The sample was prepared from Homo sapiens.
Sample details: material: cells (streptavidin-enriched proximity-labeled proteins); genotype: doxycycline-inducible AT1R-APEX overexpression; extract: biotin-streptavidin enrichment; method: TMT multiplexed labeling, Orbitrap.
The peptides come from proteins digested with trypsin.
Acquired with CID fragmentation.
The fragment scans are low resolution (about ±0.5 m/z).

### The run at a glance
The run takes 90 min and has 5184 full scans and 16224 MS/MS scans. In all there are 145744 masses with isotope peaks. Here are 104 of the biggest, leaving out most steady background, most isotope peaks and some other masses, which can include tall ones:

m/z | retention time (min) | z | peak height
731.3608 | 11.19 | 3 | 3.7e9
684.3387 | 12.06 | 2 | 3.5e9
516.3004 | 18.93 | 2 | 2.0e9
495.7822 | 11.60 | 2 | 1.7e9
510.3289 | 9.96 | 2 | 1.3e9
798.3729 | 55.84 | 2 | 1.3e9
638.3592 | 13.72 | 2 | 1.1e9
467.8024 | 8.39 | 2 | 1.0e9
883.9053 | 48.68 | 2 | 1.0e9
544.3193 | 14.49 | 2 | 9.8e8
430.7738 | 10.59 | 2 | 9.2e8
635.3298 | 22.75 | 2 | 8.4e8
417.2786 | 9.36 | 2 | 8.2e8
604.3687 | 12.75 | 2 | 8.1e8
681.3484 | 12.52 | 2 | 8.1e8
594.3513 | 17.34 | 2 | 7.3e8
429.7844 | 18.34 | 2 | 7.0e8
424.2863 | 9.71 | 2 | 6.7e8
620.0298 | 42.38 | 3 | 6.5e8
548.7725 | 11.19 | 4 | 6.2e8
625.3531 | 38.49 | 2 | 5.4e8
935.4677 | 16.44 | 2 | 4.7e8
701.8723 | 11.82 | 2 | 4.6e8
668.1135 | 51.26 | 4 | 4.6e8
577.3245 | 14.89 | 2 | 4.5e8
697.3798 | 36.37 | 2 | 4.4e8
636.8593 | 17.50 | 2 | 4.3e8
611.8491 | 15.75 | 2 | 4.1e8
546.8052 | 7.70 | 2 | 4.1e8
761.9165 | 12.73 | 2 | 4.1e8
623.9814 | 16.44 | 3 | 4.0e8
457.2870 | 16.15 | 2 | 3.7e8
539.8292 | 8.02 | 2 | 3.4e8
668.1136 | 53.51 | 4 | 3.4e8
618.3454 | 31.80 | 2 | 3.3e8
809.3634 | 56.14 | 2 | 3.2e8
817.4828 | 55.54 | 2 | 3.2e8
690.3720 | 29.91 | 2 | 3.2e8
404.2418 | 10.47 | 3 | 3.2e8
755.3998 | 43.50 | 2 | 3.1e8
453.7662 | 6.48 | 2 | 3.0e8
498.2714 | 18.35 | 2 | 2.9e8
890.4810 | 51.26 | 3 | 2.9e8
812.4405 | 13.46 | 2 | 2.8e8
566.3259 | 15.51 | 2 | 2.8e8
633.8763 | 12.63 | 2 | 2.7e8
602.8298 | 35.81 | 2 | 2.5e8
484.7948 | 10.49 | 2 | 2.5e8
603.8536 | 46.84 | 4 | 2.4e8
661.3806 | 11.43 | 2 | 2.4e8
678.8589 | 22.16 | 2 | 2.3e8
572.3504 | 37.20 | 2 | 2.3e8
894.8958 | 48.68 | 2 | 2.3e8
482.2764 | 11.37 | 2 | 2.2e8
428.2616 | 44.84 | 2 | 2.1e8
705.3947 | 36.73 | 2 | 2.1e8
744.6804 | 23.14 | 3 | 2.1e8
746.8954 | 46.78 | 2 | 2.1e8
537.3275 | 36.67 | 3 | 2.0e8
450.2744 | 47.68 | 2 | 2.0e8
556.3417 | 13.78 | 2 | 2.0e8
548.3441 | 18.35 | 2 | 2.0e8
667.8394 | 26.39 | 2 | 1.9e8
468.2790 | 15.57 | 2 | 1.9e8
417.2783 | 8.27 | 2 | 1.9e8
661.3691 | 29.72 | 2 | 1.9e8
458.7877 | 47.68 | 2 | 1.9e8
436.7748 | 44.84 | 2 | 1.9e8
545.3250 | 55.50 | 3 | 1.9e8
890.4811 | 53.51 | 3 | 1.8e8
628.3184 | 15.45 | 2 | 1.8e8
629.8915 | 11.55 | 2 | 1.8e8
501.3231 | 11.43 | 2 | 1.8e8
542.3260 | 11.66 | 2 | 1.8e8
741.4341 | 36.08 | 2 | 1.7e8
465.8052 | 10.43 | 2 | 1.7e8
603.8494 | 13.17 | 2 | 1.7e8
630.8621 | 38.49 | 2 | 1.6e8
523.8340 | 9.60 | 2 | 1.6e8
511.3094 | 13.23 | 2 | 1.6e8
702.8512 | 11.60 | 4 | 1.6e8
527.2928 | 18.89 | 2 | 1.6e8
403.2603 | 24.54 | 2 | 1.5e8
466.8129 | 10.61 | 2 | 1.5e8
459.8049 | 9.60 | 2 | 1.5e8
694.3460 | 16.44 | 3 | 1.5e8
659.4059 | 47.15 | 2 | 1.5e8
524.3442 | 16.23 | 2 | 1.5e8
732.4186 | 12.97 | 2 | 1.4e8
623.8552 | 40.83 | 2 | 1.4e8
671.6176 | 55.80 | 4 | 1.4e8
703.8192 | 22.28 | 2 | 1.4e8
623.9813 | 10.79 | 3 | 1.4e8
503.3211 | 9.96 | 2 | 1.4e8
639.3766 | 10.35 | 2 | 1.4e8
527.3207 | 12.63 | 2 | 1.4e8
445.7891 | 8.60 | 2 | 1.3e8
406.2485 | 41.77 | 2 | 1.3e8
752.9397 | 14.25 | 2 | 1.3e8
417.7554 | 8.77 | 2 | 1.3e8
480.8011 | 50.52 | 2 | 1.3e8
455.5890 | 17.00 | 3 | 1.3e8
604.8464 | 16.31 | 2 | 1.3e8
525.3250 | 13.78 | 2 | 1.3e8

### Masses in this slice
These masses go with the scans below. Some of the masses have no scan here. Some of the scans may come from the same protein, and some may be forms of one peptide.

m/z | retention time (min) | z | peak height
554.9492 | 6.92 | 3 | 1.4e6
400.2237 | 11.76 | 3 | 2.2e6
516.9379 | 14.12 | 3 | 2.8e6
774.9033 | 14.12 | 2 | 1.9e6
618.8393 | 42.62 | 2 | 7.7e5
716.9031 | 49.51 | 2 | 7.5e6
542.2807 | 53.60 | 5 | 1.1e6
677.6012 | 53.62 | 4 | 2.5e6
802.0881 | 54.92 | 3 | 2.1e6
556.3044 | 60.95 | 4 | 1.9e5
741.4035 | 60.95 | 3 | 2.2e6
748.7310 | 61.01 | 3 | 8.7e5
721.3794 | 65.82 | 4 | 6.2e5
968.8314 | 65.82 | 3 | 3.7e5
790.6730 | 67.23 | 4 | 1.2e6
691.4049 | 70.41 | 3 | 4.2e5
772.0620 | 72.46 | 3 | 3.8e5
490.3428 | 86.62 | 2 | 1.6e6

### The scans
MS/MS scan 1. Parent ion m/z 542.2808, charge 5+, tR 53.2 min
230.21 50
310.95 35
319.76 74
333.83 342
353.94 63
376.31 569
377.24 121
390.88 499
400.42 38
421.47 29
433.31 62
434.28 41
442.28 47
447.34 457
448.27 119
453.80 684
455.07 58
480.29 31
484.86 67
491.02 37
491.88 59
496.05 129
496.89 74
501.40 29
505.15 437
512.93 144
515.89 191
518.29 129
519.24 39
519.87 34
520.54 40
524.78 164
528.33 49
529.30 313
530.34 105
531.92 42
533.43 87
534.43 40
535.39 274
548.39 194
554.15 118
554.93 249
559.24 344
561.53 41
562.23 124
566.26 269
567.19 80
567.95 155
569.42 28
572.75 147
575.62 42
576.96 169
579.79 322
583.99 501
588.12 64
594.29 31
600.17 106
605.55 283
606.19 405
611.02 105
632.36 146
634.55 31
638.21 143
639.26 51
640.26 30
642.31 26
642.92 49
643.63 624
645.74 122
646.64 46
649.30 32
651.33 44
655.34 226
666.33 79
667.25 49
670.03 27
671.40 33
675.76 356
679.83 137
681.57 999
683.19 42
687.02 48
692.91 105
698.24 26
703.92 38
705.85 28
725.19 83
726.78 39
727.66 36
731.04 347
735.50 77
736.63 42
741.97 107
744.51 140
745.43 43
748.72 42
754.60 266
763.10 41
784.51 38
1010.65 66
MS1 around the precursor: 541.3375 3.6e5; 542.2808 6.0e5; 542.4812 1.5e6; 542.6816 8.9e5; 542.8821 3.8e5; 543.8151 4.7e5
Likeliest peptide: [+229.1629]-SPLAPSEGAGSDVFDGDLGMGAAK[+229.1629]
Chance of being right: 90%
From: Receptor tyrosine-protein kinase erbB-2 (ERBB2, P04626)
Labelled peaks: y1 376.31, y1 M+1 377.24, y2 447.34, y2 M+1 448.27, y3 518.29, y3 M+1 519.24, y9²⁺ 524.78

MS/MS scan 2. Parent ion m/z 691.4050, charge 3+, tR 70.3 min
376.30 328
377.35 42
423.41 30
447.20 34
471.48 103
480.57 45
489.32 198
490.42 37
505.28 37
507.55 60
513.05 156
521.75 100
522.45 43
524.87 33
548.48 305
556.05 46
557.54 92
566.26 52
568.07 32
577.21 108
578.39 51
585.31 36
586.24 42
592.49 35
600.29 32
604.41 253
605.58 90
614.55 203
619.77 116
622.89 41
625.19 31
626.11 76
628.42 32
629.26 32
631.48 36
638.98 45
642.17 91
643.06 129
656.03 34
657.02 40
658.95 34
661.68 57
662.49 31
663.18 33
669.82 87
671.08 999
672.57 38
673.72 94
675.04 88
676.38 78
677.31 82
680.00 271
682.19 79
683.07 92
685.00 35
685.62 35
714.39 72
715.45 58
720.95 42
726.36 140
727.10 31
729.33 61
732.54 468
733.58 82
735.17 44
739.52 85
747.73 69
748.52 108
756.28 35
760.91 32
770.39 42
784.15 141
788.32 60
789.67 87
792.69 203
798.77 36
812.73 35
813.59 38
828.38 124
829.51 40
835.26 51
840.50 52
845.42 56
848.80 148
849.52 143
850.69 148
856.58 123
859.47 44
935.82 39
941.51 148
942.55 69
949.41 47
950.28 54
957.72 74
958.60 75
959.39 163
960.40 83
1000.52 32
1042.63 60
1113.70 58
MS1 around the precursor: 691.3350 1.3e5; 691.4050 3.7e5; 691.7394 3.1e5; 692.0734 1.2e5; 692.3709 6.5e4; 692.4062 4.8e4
Likeliest peptide: [+229.1629]-QELEVLTANIQDLK[+229.1629]
Chance of being right: 99%
From: Kinetochore protein Spc25 (SPC25, Q9HBM1)
Labelled peaks: y1 376.30, y1 M+1 377.35, y2 489.32, y2 M+1 490.42, b7²⁺ 521.75, b8-H2O²⁺ 548.48, b8²⁺ or y8-H2O²⁺ 557.54, b3 600.29, y3 604.41, y3 M+1 605.58, b10²⁺ 671.08, b4 729.33, y4 732.54, y4 M+1 733.58, b12²⁺ 792.69, b5 828.38, b5 M+1 829.51, y5 845.42, b6 941.51, y6 959.39, y6 M+1 960.40, b7 1042.63

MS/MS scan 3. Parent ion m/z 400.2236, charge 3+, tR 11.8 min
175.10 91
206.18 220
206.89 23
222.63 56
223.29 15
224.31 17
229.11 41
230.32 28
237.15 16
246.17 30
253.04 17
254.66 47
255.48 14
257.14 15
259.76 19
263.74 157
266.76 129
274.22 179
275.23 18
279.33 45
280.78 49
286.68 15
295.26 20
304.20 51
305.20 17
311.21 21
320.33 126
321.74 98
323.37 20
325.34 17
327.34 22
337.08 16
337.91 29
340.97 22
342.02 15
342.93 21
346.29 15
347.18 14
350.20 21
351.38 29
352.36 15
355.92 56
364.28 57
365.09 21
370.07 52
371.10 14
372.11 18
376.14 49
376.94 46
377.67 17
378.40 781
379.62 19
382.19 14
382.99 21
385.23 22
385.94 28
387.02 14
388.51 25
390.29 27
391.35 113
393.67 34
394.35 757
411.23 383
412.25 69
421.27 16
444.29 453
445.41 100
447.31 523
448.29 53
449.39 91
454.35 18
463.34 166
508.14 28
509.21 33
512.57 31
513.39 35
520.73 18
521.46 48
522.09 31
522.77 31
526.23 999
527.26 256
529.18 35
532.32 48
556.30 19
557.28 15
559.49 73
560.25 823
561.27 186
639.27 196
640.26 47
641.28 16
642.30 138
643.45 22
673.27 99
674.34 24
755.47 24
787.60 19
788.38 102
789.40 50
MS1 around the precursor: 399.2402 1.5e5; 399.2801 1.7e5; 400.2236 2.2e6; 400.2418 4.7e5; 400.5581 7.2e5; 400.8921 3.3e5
Likeliest peptide: [+229.1629]-GC[+57.0215]LLDHVR
Chance of being right: 99%
From: Receptor tyrosine-protein kinase erbB-2 (ERBB2, P04626)
Labelled peaks: y1 175.10, y3²⁺ 206.18, y4²⁺ 263.74, y2 274.22, y5²⁺ 320.33, precursor-H2O³⁺ 394.35, y3 411.23, y3 M+1 412.25, b2 447.31, b2 M+1 448.29, b6²⁺ 463.34, y4 526.23, y4 M+1 527.26, a3 532.32, b3 560.25, b3 M+1 561.27, y5 639.27, y5 M+1 640.26, b4 673.27, b4 M+1 674.34, b5 788.38, b5 M+1 789.40

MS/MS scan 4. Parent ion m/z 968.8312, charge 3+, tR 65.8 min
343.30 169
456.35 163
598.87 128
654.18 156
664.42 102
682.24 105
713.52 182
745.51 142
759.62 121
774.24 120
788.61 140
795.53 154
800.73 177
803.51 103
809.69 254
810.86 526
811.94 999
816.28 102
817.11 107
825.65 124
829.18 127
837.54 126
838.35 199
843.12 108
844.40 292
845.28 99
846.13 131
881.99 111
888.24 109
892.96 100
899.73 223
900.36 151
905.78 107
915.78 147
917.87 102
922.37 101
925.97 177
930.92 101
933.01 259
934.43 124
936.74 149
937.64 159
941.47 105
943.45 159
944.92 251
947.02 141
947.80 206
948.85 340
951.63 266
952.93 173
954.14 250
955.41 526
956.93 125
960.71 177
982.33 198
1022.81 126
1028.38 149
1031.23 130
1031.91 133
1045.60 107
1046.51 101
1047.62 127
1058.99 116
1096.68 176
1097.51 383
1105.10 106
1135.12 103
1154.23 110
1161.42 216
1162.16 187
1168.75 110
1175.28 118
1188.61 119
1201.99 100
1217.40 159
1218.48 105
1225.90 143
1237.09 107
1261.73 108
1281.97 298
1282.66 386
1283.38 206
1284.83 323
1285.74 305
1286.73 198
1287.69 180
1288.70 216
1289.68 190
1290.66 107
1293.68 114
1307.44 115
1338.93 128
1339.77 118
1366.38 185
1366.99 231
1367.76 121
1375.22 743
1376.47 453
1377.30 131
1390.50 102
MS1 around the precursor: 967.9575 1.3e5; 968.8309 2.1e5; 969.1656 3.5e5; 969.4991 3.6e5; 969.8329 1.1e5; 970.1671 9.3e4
Likeliest peptide: unidentified

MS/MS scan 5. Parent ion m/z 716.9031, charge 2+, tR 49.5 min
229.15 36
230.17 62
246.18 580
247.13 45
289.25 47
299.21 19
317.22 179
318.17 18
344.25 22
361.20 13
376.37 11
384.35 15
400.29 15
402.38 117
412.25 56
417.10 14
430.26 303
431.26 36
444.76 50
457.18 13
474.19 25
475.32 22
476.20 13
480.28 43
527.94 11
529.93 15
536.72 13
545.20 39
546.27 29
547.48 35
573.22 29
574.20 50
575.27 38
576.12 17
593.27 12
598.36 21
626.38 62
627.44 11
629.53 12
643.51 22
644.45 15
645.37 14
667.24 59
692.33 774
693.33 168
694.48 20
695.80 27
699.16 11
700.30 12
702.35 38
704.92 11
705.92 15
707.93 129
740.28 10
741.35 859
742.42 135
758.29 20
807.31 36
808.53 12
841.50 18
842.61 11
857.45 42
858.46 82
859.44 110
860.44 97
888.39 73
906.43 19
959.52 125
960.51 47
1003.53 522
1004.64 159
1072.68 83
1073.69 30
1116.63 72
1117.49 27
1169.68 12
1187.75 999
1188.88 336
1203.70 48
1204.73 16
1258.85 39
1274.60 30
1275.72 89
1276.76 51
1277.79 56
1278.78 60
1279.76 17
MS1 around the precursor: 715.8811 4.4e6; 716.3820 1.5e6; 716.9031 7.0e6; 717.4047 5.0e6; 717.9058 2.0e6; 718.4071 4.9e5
Likeliest peptide: [+229.1629]-SLPVDFAIDAR
Chance of being right: 99%
From: Filamin-B (FLNB, O75369)
Labelled peaks: y2-NH3 229.15, y2 246.18, a1 289.25, b1 317.22, y3 361.20, a2 402.38, b2-H2O 412.25, b2 430.26, b2 M+1 431.26, y4 474.19, y5 545.20, a4 598.36, b4 626.38, b4 M+1 627.44, y6 692.33, y6 M+1 693.33, precursor-H2O²⁺ 707.93, b5 741.35, b5 M+1 742.42, y7 807.31, b7 959.52, b7 M+1 960.51, y9 1003.53, y9 M+1 1004.64, b8 1072.68, b8 M+1 1073.69, y10 1116.63, y10 M+1 1117.49, b9 1187.75, b9 M+1 1188.88

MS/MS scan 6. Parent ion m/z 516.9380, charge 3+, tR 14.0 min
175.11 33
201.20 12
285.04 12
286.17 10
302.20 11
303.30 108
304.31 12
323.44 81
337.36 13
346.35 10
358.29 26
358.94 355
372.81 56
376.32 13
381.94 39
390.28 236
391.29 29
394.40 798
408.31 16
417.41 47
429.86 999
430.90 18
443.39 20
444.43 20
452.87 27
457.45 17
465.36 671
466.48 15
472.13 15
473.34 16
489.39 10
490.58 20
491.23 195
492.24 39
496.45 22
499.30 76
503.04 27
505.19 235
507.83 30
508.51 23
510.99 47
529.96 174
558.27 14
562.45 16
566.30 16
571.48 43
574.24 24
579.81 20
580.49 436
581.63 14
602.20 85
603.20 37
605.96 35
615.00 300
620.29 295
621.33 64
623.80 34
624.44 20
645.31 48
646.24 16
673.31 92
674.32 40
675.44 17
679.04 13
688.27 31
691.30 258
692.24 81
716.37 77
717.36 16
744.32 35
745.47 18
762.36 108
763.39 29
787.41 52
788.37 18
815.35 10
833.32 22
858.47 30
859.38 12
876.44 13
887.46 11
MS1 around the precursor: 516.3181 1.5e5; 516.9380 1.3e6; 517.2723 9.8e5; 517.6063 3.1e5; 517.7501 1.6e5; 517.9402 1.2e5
Likeliest peptide: [+229.1629]-AAAMAAAAAETSQR
Chance of being right: 99%
From: NEDD4 family-interacting protein 2 (NDFIP2, Q9NV92)
Labelled peaks: y1 175.11, y2 303.30, b5²⁺ 323.44, b6²⁺ 358.94, y3 390.28, y3 M+1 391.29, b7²⁺ 394.40, y8²⁺ 417.41, b8²⁺ 429.86, b3 443.39, y9²⁺ 452.87, b9²⁺ 465.36, y4 491.23, y4 M+1 492.24, b10²⁺ 529.96, b4 574.24, b11²⁺ 580.49, y5-H2O 602.20, y5-H2O M+1 603.20, b12-H2O²⁺ 615.00, y5 620.29, y5 M+1 621.33, b12²⁺ 623.80, b5 645.31, b5 M+1 646.24, y6-H2O 673.31, y6 691.30, y6 M+1 692.24, b6 716.37, b6 M+1 717.36, y7-H2O 744.32, y7-H2O M+1 745.47, y7 762.36, y7 M+1 763.39, b7 787.41, b7 M+1 788.37, y8 833.32, b8 858.47, b8 M+1 859.38

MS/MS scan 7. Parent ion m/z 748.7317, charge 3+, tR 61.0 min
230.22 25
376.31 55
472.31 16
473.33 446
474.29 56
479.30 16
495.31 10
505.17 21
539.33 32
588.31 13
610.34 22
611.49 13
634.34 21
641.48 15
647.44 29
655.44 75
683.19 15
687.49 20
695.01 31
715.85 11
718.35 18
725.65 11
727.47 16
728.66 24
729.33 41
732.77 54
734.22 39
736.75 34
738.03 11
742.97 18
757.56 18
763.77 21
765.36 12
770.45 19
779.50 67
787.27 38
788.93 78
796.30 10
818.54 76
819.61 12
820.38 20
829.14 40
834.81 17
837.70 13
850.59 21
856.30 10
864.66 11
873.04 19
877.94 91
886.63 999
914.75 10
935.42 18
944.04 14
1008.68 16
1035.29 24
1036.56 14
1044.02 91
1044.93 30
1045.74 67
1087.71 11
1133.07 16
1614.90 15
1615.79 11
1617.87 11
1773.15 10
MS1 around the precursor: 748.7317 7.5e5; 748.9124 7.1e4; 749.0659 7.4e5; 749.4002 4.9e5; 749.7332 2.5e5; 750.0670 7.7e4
Likeliest peptide: [+229.1629]-SGC[+57.0215]IVNNLAEFTVDPK[+229.1629] and a sodium ion in place of a proton (+21.982 Da), position not fixed by the fragments
Chance of being right: 90%
From: Filamin-B (FLNB, O75369)
Labelled peaks: y1 376.31, y2 473.33, y2 M+1 474.29, b4 647.44, b10²⁺ 655.44, b12²⁺ 779.50, b13²⁺ 829.14, b14²⁺ 886.63

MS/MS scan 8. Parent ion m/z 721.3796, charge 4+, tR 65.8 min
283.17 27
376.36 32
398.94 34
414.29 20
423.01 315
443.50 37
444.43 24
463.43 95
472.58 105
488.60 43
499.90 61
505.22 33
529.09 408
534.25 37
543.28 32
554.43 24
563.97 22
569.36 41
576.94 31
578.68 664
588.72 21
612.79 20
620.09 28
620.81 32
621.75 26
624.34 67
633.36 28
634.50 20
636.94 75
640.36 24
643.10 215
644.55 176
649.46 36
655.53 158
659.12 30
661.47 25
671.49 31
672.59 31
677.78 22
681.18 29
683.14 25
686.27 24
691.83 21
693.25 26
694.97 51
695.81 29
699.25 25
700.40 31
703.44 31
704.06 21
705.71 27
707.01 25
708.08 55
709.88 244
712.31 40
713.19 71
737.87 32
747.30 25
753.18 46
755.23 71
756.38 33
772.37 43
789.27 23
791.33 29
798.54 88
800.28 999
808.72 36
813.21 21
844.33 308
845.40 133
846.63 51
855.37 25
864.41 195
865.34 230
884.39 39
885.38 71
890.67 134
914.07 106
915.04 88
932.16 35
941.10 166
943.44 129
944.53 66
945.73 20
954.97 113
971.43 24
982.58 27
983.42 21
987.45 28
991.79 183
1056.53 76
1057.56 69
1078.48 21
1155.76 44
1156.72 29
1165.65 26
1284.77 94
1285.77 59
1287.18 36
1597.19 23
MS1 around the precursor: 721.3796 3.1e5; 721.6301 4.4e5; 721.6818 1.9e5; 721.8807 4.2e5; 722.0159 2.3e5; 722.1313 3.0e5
Likeliest peptide: [+229.1629]-LLQETELVEPLTPSGAMPNQAQMR
Chance of being right: 99%
From: Receptor tyrosine-protein kinase erbB-2 (ERBB2, P04626)
Labelled peaks: y7²⁺ 423.01, y4 505.22, b7²⁺ 529.09, b8²⁺ 578.68, y5 633.36, b9²⁺ 643.10, y12²⁺ 644.55, y13²⁺ 694.97, y6 747.30, b12²⁺ 798.54, y15²⁺ 800.28, y7 844.33, y7 M+1 845.40, y16²⁺ 864.41, b14²⁺ 890.67, y17²⁺ 914.07, b6 943.44, b6 M+1 944.53, b16²⁺ 954.97, b7 1056.53, b8 1155.76, b8 M+1 1156.72, b9 1284.77, b9 M+1 1285.77

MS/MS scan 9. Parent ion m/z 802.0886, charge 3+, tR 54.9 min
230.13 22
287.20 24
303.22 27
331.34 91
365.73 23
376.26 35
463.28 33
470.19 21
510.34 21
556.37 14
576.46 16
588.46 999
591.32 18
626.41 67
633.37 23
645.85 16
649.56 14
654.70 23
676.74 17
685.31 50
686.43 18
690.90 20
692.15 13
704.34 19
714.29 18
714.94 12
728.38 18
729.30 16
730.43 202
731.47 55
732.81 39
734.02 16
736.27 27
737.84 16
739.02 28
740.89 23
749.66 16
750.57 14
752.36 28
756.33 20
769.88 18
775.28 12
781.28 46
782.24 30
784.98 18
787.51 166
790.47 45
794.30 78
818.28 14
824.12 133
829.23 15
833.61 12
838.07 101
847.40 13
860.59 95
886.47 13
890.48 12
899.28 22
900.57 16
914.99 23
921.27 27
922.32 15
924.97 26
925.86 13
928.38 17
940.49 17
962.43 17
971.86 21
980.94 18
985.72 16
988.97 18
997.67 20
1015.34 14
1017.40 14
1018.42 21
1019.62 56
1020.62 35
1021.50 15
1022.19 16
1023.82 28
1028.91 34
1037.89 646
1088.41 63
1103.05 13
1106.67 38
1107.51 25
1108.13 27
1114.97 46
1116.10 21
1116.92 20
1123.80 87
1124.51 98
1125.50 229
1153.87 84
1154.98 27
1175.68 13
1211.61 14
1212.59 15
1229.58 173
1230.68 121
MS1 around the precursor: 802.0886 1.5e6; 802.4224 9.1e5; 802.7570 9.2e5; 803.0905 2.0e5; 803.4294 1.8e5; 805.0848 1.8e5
Likeliest peptide: no reliable match

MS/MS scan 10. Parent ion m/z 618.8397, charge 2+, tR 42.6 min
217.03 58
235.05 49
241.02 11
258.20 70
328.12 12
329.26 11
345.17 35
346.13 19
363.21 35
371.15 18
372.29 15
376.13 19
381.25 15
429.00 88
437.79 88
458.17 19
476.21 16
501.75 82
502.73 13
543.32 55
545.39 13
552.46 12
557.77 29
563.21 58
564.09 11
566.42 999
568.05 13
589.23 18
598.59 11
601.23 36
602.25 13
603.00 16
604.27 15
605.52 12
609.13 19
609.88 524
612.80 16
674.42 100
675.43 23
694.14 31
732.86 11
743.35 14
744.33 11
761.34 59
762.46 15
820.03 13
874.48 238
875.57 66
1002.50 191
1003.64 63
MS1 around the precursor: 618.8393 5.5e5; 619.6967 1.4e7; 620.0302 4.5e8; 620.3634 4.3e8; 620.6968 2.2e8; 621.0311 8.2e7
Likeliest peptide: [+229.1629]-LTVMSLQES
Chance of being right: 99%
From: Filamin-B (FLNB, O75369)
Labelled peaks: y2-H2O 217.03, y2 235.05, y3-H2O 345.17, y3 363.21, b3 543.32, y5 563.21, y5 M+1 564.09, precursor-H2O²⁺ 609.88, b4 674.42, b4 M+1 675.43, y6 694.14, b5 761.34, b5 M+1 762.46, b6 874.48, b6 M+1 875.57, b7 1002.50, b7 M+1 1003.64

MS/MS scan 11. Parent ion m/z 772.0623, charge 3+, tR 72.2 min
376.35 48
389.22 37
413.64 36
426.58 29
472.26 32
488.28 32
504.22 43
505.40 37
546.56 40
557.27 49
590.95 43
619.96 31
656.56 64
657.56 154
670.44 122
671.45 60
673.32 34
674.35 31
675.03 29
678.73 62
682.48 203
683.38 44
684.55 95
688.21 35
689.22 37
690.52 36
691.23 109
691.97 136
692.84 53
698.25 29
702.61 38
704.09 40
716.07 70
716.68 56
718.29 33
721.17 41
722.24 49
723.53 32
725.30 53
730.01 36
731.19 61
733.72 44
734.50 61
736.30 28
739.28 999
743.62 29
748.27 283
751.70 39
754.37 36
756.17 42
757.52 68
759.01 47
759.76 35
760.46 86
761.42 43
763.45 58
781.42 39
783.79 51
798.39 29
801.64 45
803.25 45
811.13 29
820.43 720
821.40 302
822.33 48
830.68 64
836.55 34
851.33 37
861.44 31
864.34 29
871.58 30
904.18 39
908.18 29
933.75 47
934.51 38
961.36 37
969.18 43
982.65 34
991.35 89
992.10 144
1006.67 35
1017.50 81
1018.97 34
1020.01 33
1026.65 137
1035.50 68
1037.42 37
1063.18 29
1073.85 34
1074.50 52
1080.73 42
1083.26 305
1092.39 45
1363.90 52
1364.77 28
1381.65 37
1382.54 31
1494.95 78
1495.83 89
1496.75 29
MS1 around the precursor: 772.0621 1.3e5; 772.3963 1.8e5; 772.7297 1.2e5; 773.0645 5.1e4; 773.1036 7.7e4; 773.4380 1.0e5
Likeliest peptide: not identified

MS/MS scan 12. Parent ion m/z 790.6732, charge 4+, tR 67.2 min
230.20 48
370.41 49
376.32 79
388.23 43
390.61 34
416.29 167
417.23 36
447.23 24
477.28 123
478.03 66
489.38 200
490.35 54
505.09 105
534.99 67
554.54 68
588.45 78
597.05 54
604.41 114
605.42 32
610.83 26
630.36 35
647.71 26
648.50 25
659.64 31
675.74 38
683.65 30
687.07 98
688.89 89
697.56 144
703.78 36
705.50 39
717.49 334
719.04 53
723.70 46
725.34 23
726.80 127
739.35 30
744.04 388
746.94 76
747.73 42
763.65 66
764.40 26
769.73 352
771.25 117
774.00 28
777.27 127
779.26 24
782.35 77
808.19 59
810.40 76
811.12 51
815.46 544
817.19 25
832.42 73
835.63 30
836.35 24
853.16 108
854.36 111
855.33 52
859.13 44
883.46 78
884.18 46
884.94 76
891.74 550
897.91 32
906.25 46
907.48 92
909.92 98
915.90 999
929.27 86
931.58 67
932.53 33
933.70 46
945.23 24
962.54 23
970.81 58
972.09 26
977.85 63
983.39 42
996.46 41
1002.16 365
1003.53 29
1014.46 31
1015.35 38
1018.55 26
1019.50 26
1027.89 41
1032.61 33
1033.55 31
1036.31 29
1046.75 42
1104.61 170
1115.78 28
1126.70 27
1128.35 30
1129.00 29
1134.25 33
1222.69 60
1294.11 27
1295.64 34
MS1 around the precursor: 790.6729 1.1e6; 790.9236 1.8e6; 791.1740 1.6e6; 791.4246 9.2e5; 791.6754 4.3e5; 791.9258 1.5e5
Likeliest peptide: [+229.1629]-WPPEDEISK[+229.1629]PEVPEDVDLDLK[+229.1629] and a sodium ion in place of a proton (+21.982 Da), position not fixed by the fragments
Chance of being right: 90%
From: LIM domain and actin-binding protein 1 (LIMA1, Q9UHB6)
Labelled peaks: y1 376.32, a1 388.23, b1 416.29, b1 M+1 417.23, y2 489.38, y2 M+1 490.35, y3 604.41, y3 M+1 605.42, y10²⁺ 697.56, y4 717.49, y15³⁺ 726.80, b4 739.35, y16³⁺ 769.73, b9²⁺ 771.25, y5-NH3 815.46, y5 832.42, b5 854.36, b5 M+1 855.33, y20³⁺ 915.90, y6 931.58, y6 M+1 932.53, y14²⁺ 1032.61

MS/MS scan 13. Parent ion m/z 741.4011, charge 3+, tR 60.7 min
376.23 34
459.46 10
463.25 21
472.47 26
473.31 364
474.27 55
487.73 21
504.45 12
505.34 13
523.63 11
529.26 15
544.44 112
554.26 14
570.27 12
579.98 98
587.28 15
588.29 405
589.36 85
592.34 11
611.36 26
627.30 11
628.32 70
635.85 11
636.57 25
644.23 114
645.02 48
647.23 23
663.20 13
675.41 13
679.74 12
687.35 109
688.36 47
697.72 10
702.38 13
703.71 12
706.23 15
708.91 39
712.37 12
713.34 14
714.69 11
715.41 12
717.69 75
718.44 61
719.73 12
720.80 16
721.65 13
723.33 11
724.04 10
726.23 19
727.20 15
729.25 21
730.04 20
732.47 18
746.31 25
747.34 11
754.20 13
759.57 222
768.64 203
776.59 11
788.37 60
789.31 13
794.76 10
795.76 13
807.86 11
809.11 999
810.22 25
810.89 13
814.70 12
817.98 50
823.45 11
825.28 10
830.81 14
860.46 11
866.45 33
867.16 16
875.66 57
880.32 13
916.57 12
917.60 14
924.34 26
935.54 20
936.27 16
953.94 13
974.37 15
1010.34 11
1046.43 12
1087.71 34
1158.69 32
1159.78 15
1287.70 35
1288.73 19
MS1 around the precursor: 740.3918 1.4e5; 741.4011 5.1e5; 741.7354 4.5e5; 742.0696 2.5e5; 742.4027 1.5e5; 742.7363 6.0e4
Compared with scan 7, the neutral mass is about 21.99 Da lighter. The peaks in common include that scan's b4, y1 and y2. Moved by the same mass, divided by the ion's charge: that scan's b10²⁺ to 644.23, b12²⁺ to 768.64, b13²⁺ to 817.98, b14²⁺ to 875.66.
Likeliest peptide: [+229.1629]-SGC[+57.0215]IVNNLAEFTVDPK[+229.1629]
Chance of being right: 99%
From: Filamin-B (FLNB, O75369)
Labelled peaks: y1 376.23, y2 473.31, y2 M+1 474.27, b8²⁺ 544.44, b9²⁺ 579.98, y3 588.29, y3 M+1 589.36, b10²⁺ 644.23, b4 647.23, y4 687.35, y4 M+1 688.36, b11-H2O²⁺ 708.91, b5 746.31, b5 M+1 747.34, b12-H2O²⁺ 759.57, b12²⁺ 768.64, b13-H2O²⁺ 809.11, b13²⁺ 817.98, b14-H2O²⁺ 866.45, b14²⁺ 875.66, b8 1087.71, b9 1158.69, b9 M+1 1159.78, b10 1287.70, b10 M+1 1288.73

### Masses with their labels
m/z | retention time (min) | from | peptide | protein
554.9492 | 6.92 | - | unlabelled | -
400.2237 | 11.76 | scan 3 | [+229.1629]-GC[+57.0215]LLDHVR | ERBB2
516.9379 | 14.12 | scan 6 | [+229.1629]-AAAMAAAAAETSQR | NDFIP2
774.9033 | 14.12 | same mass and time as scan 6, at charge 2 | [+229.1629]-AAAMAAAAAETSQR | NDFIP2
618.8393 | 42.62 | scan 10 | [+229.1629]-LTVMSLQES | FLNB
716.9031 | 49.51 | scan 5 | [+229.1629]-SLPVDFAIDAR | FLNB
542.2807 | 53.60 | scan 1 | [+229.1629]-SPLAPSEGAGSDVFDGDLGMGAAK[+229.1629] | ERBB2
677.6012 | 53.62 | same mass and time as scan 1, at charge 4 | [+229.1629]-SPLAPSEGAGSDVFDGDLGMGAAK[+229.1629] | ERBB2
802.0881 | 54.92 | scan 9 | unlabelled | -
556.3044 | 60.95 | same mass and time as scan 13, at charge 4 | [+229.1629]-SGC[+57.0215]IVNNLAEFTVDPK[+229.1629] | FLNB
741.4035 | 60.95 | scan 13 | [+229.1629]-SGC[+57.0215]IVNNLAEFTVDPK[+229.1629] | FLNB
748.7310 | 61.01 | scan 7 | [+229.1629]-SGC[+57.0215]IVNNLAEFTVDPK[+229.1629] + a sodium ion in place of a proton (+21.982 Da) (site open) | FLNB
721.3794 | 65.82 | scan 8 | [+229.1629]-LLQETELVEPLTPSGAMPNQAQMR | ERBB2
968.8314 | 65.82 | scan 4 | unlabelled | -
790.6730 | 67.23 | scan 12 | [+229.1629]-WPPEDEISK[+229.1629]PEVPEDVDLDLK[+229.1629] with a sodium ion in place of a proton (+21.982 Da) (unlocalised) | LIMA1
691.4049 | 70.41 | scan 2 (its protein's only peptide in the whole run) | [+229.1629]-QELEVLTANIQDLK[+229.1629] | SPC25 (rests on one peptide)
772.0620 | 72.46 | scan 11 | unlabelled | -
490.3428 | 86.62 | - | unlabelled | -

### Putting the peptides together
- Scans 1, 3 and 8: 3 peptides of Receptor tyrosine-protein kinase erbB-2 (ERBB2, P04626). These scans cover residues 690-713, 804-811 and 1073-1096 of its 1255 residues.
- Scans 5, 7, 10 and 13: 3 peptides of Filamin-B (FLNB, O75369). These scans cover residues 658-673, 1535-1545 and 2290-2298 of its 2602 residues.